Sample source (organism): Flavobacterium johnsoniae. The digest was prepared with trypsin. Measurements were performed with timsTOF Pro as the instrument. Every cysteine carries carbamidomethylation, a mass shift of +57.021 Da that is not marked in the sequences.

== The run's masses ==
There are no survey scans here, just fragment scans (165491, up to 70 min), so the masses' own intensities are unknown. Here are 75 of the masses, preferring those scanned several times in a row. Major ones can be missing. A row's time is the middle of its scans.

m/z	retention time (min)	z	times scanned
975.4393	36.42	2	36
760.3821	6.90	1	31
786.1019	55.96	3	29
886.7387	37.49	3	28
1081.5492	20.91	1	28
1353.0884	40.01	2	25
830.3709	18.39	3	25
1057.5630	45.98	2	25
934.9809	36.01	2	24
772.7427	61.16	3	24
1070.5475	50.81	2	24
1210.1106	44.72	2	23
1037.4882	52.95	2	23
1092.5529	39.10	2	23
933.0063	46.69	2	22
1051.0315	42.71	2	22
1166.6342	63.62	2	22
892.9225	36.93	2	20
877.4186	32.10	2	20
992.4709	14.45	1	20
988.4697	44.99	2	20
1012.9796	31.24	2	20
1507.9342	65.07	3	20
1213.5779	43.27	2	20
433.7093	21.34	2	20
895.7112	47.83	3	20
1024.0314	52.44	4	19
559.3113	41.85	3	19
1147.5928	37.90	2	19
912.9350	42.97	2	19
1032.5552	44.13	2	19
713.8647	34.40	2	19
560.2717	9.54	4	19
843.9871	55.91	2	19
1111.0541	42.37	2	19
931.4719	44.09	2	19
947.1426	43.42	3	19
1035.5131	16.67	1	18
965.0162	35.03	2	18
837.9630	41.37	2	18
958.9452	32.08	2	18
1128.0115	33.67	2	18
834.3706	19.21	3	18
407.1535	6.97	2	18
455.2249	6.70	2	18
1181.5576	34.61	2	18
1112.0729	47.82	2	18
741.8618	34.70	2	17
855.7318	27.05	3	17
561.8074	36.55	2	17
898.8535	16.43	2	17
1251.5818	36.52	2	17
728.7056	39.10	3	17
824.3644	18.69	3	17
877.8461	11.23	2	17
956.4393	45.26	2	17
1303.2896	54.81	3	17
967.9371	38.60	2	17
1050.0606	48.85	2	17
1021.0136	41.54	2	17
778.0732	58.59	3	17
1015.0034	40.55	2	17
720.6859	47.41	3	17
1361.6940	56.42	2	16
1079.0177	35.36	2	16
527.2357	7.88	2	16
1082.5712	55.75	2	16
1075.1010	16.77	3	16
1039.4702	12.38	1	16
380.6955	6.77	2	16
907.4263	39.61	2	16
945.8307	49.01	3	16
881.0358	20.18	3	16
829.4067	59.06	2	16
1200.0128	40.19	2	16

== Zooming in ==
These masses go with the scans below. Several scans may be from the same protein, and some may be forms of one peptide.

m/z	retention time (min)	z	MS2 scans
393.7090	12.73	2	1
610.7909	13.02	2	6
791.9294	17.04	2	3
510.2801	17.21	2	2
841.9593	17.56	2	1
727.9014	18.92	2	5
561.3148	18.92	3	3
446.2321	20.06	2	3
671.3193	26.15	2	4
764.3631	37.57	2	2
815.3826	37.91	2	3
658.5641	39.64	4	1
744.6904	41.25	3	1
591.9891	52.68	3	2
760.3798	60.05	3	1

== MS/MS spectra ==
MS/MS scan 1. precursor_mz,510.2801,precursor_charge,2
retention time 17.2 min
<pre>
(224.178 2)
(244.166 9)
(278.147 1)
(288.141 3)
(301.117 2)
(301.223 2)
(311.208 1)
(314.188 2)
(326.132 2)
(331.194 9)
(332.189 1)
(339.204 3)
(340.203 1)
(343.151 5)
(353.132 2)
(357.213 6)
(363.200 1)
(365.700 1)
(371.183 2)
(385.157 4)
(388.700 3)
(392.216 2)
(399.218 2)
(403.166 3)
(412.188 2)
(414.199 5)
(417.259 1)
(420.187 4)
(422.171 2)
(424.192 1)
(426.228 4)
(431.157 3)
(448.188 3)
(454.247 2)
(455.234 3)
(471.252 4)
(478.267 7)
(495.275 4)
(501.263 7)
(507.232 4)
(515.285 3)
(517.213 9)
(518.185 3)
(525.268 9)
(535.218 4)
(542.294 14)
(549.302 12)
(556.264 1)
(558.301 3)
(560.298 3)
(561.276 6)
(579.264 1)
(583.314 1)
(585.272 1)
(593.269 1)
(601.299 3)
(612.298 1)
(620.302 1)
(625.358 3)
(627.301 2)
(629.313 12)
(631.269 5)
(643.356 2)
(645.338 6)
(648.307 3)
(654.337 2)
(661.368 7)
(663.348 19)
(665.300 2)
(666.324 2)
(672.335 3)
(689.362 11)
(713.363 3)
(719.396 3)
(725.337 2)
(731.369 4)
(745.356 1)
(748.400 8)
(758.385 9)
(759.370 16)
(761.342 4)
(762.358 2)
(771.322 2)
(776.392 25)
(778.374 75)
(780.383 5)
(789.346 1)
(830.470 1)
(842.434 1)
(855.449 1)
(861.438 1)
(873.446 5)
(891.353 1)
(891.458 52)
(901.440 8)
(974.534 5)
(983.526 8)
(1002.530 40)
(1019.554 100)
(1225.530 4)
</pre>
Proposed sequence: KLDNAFSPK
ID confidence: 99%
Not ruled out: none close
Marked peaks: {"224.178": "b2-18", "244.166": "y2", "301.117": "DNA internal", "331.194": "y3", "339.204": "b3-18", "357.213": "b3", "388.700": "b7(2+)", "414.199": "LDNA internal", "420.187": "NAFS internal", "471.252": "b4", "478.267": "y4", "525.268": "b5-17", "542.294": "b5", "549.302": "y5", "645.338": "y6-18", "661.368": "a6", "663.348": "y6", "672.335": "b6-17", "689.362": "b6", "748.400": "a7", "758.385": "b7-18", "759.370": "b7-17", "761.342": "y7-17", "776.392": "b7", "778.374": "y7", "873.446": "b8", "891.458": "y8", "1019.554": "parent"}

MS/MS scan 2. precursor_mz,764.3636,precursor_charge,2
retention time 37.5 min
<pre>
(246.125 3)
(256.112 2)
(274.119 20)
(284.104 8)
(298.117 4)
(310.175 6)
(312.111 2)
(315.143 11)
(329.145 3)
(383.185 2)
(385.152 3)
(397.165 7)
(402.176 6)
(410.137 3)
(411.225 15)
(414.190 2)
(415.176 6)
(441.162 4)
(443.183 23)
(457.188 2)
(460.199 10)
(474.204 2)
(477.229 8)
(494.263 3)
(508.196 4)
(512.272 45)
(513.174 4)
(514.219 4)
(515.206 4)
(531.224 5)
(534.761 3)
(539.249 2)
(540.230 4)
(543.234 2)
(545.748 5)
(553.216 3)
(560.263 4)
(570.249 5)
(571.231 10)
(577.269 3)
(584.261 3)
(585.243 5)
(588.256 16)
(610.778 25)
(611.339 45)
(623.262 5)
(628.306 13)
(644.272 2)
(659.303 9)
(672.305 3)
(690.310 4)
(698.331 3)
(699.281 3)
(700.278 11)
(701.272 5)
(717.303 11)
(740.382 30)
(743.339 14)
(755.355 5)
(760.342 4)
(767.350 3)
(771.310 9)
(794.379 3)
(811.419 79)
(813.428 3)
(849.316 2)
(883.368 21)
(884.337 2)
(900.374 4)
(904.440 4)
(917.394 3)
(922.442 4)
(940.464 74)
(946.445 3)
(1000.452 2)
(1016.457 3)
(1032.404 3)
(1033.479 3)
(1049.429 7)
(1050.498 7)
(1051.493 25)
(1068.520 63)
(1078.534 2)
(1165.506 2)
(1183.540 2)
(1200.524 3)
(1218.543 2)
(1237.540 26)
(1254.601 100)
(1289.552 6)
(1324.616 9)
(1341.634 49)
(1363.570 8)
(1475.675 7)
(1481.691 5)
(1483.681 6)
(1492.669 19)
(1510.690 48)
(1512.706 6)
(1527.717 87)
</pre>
Proposed sequence: WSWQEAEVTTYK
ID confidence: 99%
Not ruled out: none close
Marked peaks: {"246.125": "a2", "256.112": "b2-18", "274.119": "b2", "310.175": "y2", "315.143": "WQ internal", "329.145": "QEA internal", "402.176": "SWQ internal", "411.225": "y3", "460.199": "b3", "494.263": "y4-18", "512.272": "y4", "531.224": "SWQE internal", "534.761": "y9(2+)", "560.263": "a4", "570.249": "b4-18", "571.231": "b4-17", "588.256": "b4", "611.339": "y5", "700.278": "b5-17", "717.303": "b5", "740.382": "y6", "755.355": "parent-18(2+)", "771.310": "b6-17", "811.419": "y7", "940.464": "y8", "1016.457": "b8", "1051.493": "y9-17", "1068.520": "y9", "1200.524": "b10-18", "1218.543": "b10", "1254.601": "y10", "1324.616": "y11-17", "1341.634": "y11", "1527.717": "parent"}

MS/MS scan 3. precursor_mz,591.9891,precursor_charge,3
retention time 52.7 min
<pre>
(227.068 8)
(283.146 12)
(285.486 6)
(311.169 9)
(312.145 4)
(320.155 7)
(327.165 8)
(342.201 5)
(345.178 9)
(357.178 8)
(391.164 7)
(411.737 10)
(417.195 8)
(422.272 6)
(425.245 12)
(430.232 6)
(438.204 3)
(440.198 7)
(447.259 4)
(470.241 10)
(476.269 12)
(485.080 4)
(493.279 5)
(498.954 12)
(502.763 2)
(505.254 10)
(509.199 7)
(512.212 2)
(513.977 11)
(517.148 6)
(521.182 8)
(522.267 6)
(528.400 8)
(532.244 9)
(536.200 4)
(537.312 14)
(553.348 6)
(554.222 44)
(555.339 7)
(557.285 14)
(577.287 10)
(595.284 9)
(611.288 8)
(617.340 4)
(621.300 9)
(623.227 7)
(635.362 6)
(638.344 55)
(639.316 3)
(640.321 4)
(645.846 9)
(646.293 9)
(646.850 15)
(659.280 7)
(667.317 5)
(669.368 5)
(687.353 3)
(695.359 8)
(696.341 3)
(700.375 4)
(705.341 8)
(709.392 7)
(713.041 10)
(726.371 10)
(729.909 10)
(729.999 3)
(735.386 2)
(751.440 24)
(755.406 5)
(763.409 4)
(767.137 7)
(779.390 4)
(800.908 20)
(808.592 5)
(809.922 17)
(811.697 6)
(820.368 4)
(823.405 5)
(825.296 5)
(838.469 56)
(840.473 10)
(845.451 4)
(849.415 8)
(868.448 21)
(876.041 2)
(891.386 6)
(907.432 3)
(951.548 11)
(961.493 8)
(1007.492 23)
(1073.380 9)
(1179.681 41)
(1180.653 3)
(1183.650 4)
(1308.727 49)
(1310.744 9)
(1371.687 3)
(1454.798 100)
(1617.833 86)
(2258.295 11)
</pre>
Proposed sequence: GVYFQDLISITDKFK
ID confidence: 99%
Not ruled out: none close
Marked peaks: {"311.169": "y5-17(2+)", "320.155": "b3", "327.165": "TDK-18 internal", "342.201": "DLI internal", "345.178": "TDK internal", "357.178": "QDL internal", "391.164": "FQD internal", "417.195": "SITD internal", "422.272": "y3", "537.312": "y4", "554.222": "YFQD internal", "577.287": "b5-18", "595.284": "b5", "638.344": "y5", "645.846": "y11-17(2+)", "751.440": "y6", "800.908": "y13-17(2+)", "823.405": "b7", "838.469": "y7", "951.548": "y8", "1179.681": "y10", "1454.798": "y12", "1617.833": "y13"}

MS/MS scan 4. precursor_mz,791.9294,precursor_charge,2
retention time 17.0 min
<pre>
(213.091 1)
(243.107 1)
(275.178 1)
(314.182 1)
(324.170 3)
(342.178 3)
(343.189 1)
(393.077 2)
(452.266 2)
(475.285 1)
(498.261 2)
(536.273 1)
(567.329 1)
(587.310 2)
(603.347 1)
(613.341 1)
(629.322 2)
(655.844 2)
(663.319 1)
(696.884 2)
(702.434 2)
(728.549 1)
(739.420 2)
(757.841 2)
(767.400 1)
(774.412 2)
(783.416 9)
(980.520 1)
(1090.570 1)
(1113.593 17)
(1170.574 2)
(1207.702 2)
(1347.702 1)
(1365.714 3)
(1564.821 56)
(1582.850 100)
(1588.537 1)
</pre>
Proposed sequence: QNVKPENAVQTVGAK
ID confidence: 99%
Not ruled out: none close
Marked peaks: {"243.107": "b2", "314.182": "a3", "324.170": "b3-18", "342.178": "b3", "452.266": "b4-18", "475.285": "y5", "567.329": "b5", "603.347": "y6", "783.416": "parent-17(2+)", "980.520": "b9", "1090.570": "b10-18", "1113.593": "y11", "1347.702": "b13-18", "1365.714": "b13", "1582.850": "parent"}

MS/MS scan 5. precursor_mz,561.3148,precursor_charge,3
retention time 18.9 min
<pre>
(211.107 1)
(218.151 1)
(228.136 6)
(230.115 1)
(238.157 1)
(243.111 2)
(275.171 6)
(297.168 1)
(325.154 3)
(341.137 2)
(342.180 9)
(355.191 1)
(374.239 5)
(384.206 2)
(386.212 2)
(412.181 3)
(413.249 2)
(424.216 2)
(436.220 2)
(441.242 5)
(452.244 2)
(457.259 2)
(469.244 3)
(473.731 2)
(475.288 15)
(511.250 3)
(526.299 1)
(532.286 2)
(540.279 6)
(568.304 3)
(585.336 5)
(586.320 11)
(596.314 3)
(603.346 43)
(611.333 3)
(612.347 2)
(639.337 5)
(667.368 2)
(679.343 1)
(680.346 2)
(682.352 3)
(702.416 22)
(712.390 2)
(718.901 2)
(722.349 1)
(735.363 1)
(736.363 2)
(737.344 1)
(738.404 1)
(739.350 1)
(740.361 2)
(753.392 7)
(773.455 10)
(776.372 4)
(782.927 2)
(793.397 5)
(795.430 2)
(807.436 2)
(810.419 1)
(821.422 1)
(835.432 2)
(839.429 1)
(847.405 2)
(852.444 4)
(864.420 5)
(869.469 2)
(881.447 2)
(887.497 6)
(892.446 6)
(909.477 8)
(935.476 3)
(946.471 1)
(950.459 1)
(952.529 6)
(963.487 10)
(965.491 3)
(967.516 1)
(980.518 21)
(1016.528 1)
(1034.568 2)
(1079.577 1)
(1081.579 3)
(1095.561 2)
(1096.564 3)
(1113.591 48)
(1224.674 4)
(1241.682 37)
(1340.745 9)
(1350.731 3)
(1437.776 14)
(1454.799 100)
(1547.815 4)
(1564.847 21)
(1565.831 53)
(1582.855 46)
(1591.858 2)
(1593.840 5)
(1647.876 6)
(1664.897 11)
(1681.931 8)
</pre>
Relative to scan 4, the neutral mass is about 99.08 Da heavier. The peaks in common include scan 4's y5, y6 and y11. Moved by the same mass: that scan's b2 to 342.180 (b3 here), b9 to 1079.577 (b10 here).
Proposed sequence: VQNVKPENAVQTVGAK
ID confidence: 99%
Not ruled out: none close
Marked peaks: {"211.107": "b2-17", "218.151": "y2", "228.136": "b2", "230.115": "QT internal", "243.111": "QN internal", "275.171": "y3", "325.154": "b3-17", "342.180": "b3", "374.239": "y4", "412.181": "PENA internal", "413.249": "a4", "424.216": "b4-17", "441.242": "b4", "469.244": "KPEN internal", "475.288": "y5", "511.250": "PENAV internal", "585.336": "y6-18", "586.320": "y6-17", "603.346": "y6", "612.347": "y12-18(2+)", "702.416": "y7", "718.901": "y14-18(2+)", "773.455": "y8", "782.927": "y15-18(2+)", "795.430": "b7", "887.497": "y9", "892.446": "b8-17", "909.477": "b8", "963.487": "b9-17", "980.518": "b9", "1016.528": "y10", "1079.577": "b10", "1096.564": "y11-17", "1113.591": "y11", "1224.674": "y12-17", "1241.682": "y12", "1340.745": "y13", "1437.776": "y14-17", "1454.799": "y14", "1564.847": "y15-18", "1565.831": "y15-17", "1582.855": "y15", "1681.931": "parent"}

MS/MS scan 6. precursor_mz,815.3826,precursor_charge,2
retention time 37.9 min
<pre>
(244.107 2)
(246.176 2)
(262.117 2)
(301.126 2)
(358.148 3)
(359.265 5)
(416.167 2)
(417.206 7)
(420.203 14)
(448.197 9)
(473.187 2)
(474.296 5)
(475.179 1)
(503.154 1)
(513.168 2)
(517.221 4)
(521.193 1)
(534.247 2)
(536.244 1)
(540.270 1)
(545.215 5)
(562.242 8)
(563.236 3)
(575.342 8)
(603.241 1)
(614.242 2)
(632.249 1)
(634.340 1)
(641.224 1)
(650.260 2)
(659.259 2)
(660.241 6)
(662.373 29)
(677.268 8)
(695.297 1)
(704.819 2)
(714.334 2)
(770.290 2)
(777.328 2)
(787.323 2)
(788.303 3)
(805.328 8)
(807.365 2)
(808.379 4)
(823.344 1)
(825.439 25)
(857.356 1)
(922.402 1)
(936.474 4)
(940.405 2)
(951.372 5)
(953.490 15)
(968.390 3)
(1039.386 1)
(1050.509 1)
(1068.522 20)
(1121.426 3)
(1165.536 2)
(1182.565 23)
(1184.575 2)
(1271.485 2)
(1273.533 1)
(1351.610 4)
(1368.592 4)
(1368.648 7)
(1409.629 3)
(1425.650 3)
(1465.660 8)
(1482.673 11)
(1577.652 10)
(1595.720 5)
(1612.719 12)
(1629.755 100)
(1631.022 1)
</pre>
Proposed sequence: FGGWNDQYSTDLVK
ID confidence: 99%
Not ruled out: none close
Marked peaks: {"244.107": "b3-18", "262.117": "b3", "359.265": "y3", "420.203": "a4", "448.197": "b4", "474.296": "y4", "534.247": "a5", "545.215": "b5-17", "562.242": "b5", "575.342": "y5", "659.259": "b6-18", "660.241": "b6-17", "662.373": "y6", "677.268": "b6", "704.819": "y12-17(2+)", "777.328": "a7", "787.323": "b7-18", "788.303": "b7-17", "805.328": "b7", "825.439": "y7", "936.474": "y8-17", "951.372": "b8-17", "953.490": "y8", "968.390": "b8", "1050.509": "y9-18", "1068.522": "y9", "1165.536": "y10-17", "1182.565": "y10", "1271.485": "b11", "1351.610": "y11-17", "1368.648": "y11", "1425.650": "y12", "1465.660": "b13-18", "1482.673": "y13", "1629.755": "parent"}

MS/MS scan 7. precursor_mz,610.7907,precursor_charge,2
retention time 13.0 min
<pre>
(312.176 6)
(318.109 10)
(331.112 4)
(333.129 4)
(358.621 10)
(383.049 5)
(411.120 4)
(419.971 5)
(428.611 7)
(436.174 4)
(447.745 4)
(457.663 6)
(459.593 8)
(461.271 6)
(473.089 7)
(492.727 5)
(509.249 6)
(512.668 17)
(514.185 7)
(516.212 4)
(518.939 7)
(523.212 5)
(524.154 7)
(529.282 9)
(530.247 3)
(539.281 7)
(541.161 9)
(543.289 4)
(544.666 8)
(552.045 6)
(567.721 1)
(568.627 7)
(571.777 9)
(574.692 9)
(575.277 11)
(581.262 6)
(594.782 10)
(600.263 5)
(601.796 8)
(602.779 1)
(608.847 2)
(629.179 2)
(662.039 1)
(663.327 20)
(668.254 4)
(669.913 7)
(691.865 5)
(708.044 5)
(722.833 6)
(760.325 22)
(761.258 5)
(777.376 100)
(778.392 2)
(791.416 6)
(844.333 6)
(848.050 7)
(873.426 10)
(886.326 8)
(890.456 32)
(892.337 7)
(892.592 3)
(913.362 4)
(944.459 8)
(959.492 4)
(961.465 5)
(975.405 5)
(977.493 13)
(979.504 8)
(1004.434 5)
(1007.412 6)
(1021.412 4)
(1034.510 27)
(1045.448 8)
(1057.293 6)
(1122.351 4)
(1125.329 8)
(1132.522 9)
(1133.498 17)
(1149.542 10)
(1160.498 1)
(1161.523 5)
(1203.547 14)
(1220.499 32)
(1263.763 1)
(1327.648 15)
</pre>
Proposed sequence: ADGSLNSDTNVK
ID confidence: 99%
Not ruled out: none close
Marked peaks: {"461.271": "y4", "509.249": "y10-17(2+)", "575.277": "y11(2+)", "601.796": "parent-18(2+)", "663.327": "y6", "760.325": "b8", "777.376": "y7", "844.333": "b9-17", "873.426": "y8-17", "890.456": "y8", "959.492": "y9-18", "975.405": "b10", "977.493": "y9", "1034.510": "y10", "1132.522": "y11-17", "1149.542": "y11"}

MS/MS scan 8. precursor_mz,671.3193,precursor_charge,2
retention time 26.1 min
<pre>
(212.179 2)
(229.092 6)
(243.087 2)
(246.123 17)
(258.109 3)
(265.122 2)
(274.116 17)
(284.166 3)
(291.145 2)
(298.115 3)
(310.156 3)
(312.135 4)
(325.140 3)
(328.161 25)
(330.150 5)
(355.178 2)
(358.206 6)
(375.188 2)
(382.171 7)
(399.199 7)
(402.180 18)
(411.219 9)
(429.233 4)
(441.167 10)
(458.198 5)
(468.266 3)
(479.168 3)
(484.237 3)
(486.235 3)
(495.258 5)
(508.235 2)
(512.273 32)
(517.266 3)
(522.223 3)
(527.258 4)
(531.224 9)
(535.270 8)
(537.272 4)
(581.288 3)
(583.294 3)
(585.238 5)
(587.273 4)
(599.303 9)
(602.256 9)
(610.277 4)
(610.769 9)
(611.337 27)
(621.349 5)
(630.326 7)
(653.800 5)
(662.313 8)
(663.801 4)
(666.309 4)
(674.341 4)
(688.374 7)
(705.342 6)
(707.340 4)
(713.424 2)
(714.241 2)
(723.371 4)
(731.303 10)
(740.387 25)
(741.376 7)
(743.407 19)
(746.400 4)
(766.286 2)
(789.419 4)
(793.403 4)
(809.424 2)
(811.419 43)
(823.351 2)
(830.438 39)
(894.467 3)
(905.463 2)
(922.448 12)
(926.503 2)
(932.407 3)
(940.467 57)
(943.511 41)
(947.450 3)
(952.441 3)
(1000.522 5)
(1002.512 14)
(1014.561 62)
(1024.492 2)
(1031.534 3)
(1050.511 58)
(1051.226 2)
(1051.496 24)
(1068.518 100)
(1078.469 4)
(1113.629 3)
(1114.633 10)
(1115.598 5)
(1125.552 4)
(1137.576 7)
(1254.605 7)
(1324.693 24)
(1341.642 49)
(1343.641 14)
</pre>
Compared with scan 2, this peptide measures about 186.09 Da lighter. Recurring here: scan 2's y3, y4, y5, y6, y7, y8, y9 and y10. Shifted by that mass: scan 2's b3 to 274.116 (b2 here), b5 to 531.224 (b4 here).
Proposed sequence: SWQEAEVTTYK
ID confidence: 99%
Not ruled out: none close
Marked peaks: {"246.123": "a2", "258.109": "QE internal", "274.116": "b2", "402.180": "b3", "411.219": "y3", "512.273": "y4", "531.224": "b4", "585.238": "b5-17", "602.256": "b5", "611.337": "y5", "662.313": "parent-18(2+)", "731.303": "b6", "740.387": "y6", "793.403": "y7-18", "811.419": "y7", "922.448": "y8-18", "940.467": "y8", "1050.511": "y9-18", "1051.496": "y9-17", "1068.518": "y9", "1254.605": "y10", "1341.642": "parent"}

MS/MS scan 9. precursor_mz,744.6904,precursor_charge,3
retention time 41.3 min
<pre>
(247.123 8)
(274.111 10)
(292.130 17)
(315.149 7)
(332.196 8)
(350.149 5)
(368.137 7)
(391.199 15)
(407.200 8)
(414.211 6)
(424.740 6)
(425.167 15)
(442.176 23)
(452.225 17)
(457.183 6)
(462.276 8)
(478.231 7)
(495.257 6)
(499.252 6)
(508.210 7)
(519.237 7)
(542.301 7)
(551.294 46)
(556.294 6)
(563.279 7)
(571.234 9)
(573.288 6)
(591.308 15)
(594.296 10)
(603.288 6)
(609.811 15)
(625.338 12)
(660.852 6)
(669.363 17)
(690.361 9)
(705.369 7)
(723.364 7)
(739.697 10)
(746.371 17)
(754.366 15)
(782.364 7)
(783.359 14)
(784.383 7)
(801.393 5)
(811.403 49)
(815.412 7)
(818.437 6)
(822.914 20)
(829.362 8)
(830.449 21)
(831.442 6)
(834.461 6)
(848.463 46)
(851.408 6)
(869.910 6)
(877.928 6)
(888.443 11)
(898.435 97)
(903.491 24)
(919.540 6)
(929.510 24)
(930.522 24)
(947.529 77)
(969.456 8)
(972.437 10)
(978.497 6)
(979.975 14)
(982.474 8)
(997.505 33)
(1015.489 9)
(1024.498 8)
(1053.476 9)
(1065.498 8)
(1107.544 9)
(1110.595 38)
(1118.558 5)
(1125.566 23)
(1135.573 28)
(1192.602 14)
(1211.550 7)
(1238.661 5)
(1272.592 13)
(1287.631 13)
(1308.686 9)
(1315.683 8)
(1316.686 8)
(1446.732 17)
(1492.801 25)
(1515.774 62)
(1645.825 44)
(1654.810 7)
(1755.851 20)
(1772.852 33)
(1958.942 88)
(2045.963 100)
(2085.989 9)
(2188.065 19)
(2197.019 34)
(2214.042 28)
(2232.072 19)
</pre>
Compared with scan 2, this peptide measures about 704.34 Da heavier. Moved by the same mass: scan 2's y5 to 1315.683 (y11 here), y7 to 1515.774 (y13 here), y9 to 1772.852 (y15 here), y10 to 1958.942 (y16 here), y11 to 2045.963 (y17 here).
Proposed sequence: WSWQEAEVTTYKEVYANK
ID confidence: 99%
Not ruled out: none close
Marked peaks: {"332.196": "y3", "478.231": "y4-17", "495.257": "y4", "499.252": "y8-17(2+)", "571.234": "b4-17", "705.369": "y6-18", "723.364": "y6", "822.914": "y14(2+)", "877.928": "y15-18(2+)", "979.975": "y16(2+)", "997.505": "y8-17", "1315.683": "y11", "1316.686": "y11+i", "1515.774": "y13", "1755.851": "y15-17", "1772.852": "y15", "1958.942": "y16", "2045.963": "y17", "2085.989": "b17"}

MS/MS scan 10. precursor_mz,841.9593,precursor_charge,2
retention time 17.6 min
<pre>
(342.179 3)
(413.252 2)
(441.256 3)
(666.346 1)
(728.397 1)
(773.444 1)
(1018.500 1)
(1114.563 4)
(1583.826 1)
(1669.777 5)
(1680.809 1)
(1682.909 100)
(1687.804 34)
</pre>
Compared with scan 5, this peptide measures about 0.98 Da heavier. Recurring here: that scan's b3 and y8. Shifted by that mass: that scan's y11 to 1114.563, y15 to 1583.826.
Proposed sequence: VQNVKPEN[Deamidated]AVQTVGAK
ID confidence: 85%
Not ruled out: none close
Marked peaks: {"342.179": "b3", "728.397": "y14(2+)", "773.444": "y8", "1114.563": "y11", "1583.826": "y15"}

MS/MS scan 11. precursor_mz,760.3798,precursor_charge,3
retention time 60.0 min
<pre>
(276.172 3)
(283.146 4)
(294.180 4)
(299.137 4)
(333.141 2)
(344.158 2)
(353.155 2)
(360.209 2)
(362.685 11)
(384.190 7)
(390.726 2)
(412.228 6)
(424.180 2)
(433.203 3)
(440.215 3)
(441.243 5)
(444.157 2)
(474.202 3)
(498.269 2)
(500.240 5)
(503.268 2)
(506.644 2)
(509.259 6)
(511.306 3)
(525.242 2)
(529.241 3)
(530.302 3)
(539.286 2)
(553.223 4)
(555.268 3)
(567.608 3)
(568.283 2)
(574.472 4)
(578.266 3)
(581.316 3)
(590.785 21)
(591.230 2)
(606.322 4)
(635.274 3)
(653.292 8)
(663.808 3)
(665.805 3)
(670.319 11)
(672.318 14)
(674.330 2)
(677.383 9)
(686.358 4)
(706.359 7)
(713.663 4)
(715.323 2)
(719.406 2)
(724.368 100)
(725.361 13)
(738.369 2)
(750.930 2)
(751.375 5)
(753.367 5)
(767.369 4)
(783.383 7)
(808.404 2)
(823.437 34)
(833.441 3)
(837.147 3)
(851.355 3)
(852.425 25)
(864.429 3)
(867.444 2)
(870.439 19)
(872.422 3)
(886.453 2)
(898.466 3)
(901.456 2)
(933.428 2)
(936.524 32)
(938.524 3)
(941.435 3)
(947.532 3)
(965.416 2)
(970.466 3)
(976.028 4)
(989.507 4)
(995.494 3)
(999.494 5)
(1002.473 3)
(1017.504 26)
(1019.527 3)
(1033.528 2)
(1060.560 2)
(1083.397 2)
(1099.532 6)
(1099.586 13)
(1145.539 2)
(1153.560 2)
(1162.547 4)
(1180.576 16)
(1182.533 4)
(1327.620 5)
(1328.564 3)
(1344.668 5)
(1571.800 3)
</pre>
Proposed sequence: TPANTANLSFYYLVPEGFFK
ID confidence: 99%
Not ruled out: none close
Marked peaks: {"276.172": "y2-18", "294.180": "y2", "362.685": "y6(2+)", "384.190": "b4", "412.228": "y7(2+)", "441.243": "y3", "474.202": "FYY internal", "498.269": "y4", "539.286": "YYLV internal", "578.266": "PEGFF internal", "653.292": "b7-17", "670.319": "b7", "706.359": "y6-18", "724.368": "y6", "823.437": "y7", "852.425": "b9-18", "870.439": "b9", "936.524": "y8", "989.507": "a10", "999.494": "b10-18", "1017.504": "b10", "1099.586": "y9", "1162.547": "b11-18", "1180.576": "b11"}

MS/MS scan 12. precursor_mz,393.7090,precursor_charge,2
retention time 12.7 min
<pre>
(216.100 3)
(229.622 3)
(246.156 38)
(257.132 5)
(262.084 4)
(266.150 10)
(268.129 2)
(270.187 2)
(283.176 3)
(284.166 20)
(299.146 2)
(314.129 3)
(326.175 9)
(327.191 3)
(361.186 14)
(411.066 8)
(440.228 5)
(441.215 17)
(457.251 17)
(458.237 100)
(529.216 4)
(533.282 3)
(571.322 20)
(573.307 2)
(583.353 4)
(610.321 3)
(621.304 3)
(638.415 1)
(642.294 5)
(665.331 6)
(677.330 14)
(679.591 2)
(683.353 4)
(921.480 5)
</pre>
Proposed sequence: NTIPDAR
ID confidence: 99%
Not ruled out: none close
Marked peaks: {"216.100": "b2", "229.622": "y4(2+)", "246.156": "y2", "326.175": "IPD internal", "361.186": "y3", "440.228": "y4-18", "441.215": "y4-17", "458.237": "y4", "571.322": "y5"}

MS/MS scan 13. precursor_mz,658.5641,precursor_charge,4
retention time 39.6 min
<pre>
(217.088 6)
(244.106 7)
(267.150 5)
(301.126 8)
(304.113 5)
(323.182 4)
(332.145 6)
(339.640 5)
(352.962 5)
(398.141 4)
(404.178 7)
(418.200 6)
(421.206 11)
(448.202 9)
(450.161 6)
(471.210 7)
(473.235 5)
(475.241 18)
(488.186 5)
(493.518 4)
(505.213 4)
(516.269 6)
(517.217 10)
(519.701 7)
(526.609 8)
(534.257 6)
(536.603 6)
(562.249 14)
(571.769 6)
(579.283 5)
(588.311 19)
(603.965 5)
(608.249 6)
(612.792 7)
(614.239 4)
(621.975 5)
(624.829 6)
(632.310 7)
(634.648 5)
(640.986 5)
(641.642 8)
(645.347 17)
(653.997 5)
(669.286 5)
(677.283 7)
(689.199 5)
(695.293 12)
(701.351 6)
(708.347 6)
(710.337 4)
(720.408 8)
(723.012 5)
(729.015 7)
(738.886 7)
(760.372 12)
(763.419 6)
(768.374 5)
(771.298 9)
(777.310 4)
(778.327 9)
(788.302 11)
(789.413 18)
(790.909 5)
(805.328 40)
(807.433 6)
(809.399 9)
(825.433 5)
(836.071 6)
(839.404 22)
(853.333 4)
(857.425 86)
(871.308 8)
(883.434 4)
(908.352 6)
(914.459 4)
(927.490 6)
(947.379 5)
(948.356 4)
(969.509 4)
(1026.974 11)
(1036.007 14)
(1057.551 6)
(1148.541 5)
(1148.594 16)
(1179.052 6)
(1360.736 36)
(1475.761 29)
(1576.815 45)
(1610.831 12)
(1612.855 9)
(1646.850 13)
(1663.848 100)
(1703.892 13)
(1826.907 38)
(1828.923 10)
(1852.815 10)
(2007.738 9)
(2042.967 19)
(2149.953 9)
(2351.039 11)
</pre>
Relative to scan 6, this peptide measures about 1001.48 Da heavier. Shared peaks include that scan's b4, b5 and b7. Moved by the same mass: that scan's y3 to 1360.736 (y11 here), y4 to 1475.761 (y12 here), y5 to 1576.815 (y13 here), y6 to 1663.848 (y14 here), y7 to 1826.907 (y15 here).
Proposed sequence: FGGWNDQYSTDLVKYPDGIYHR
ID confidence: 99%
Not ruled out: none close
Marked peaks: {"244.106": "b3-18", "304.113": "STD internal", "323.182": "y5(2+)", "448.202": "b4", "475.241": "y3", "562.249": "b5", "645.347": "y5", "760.372": "y6", "788.302": "b7-17", "805.328": "b7", "839.404": "y7-18", "857.425": "y7", "1026.974": "y17-17(2+)", "1148.594": "y9", "1360.736": "y11", "1475.761": "y12", "1576.815": "y13", "1663.848": "y14", "1826.907": "y15"}

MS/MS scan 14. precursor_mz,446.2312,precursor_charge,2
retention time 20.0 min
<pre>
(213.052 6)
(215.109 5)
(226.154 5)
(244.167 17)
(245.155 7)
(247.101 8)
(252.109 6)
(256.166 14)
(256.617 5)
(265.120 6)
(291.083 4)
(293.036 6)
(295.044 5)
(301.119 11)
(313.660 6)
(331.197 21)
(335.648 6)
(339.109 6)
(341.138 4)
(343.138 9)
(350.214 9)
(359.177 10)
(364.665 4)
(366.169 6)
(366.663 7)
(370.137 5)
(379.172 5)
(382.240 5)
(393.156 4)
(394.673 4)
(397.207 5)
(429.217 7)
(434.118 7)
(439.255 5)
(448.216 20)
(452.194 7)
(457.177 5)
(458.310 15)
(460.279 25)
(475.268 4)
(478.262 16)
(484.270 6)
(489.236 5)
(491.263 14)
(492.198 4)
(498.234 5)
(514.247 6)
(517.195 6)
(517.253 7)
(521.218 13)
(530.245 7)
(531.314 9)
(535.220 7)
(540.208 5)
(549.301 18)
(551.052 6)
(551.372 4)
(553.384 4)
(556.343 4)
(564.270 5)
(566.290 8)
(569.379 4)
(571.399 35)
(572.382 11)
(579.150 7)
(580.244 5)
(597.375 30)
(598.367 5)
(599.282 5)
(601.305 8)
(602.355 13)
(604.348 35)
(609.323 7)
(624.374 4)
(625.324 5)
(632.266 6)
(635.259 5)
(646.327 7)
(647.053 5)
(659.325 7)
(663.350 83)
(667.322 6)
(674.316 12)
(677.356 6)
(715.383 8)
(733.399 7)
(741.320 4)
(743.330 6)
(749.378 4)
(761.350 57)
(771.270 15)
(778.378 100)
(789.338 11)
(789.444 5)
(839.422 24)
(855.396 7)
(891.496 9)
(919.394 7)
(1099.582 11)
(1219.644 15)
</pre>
Against scan 1, the neutral mass is about 128.10 Da lighter. The peaks in common include scan 1's y2, y3, y4, y5, y6 and y7.
Proposed sequence: LDNAFSPK
ID confidence: 99%
Not ruled out: none close
Marked peaks: {"226.154": "y2-18", "244.167": "y2", "331.197": "y3", "478.262": "y4", "549.301": "y5", "646.327": "y6-17", "663.350": "y6", "761.350": "y7-17", "778.378": "y7"}

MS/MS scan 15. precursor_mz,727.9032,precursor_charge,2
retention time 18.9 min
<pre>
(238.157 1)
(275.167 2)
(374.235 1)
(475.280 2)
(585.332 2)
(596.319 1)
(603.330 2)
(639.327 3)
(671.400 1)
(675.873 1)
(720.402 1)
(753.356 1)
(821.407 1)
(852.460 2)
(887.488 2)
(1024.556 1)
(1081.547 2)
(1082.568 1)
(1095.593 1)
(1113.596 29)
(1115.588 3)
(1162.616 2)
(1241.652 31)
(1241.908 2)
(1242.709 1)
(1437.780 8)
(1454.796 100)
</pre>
Compared with scan 4, the neutral mass is about 128.05 Da lighter. The peaks in common include that scan's y5 and y11. Moved by the same mass: scan 4's b9 to 852.460 (b8 here).
Proposed sequence: NVKPENAVQTVGAK
ID confidence: 90%
Not ruled out: none close
Marked peaks: {"275.167": "y3", "374.235": "y4", "475.280": "y5", "585.332": "y6-18", "603.330": "y6", "852.460": "b8", "887.488": "y9", "1081.547": "b10", "1113.596": "y11", "1162.616": "b11-18", "1241.652": "y12"}

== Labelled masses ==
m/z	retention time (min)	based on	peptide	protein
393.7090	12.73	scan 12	NTIPDAR	TonB-dependent siderophore receptor (A5FHK7)
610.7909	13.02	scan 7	ADGSLNSDTNVK	TonB-dependent siderophore receptor (A5FHK7)
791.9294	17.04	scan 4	QNVKPENAVQTVGAK	TonB-dependent siderophore receptor (A5FHK7)
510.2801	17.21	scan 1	KLDNAFSPK	TonB-dependent siderophore receptor (A5FHK7)
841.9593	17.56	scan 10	VQNVKPEN[Deamidated]AVQTVGAK	TonB-dependent siderophore receptor (A5FHK7)
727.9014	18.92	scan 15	NVKPENAVQTVGAK	TonB-dependent siderophore receptor (A5FHK7)
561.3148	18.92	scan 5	VQNVKPENAVQTVGAK	TonB-dependent siderophore receptor (A5FHK7)
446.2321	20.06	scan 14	LDNAFSPK	TonB-dependent siderophore receptor (A5FHK7)
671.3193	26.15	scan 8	SWQEAEVTTYK	TonB-dependent siderophore receptor (A5FHK7)
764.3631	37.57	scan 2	WSWQEAEVTTYK	TonB-dependent siderophore receptor (A5FHK7)
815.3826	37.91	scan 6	FGGWNDQYSTDLVK	TonB-dependent siderophore receptor (A5FHK7)
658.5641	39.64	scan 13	FGGWNDQYSTDLVKYPDGIYHR	TonB-dependent siderophore receptor (A5FHK7)
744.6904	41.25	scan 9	WSWQEAEVTTYKEVYANK	TonB-dependent siderophore receptor (A5FHK7)
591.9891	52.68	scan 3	GVYFQDLISITDKFK	TonB-dependent siderophore receptor (A5FHK7)
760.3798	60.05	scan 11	TPANTANLSFYYLVPEGFFK	TonB-dependent siderophore receptor (A5FHK7)

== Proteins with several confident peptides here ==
- Scans 1, 2, 3, 4, 5, 6, 7, 8, 9, 10, 11, 12, 13, 14 and 15: 14 peptides of TonB-dependent siderophore receptor (Fjoh_2280, A5FHK7). These scans cover residues 402-408, 421-435, 442-484, 561-572, 627-646 and 661-682 of its 742 residues.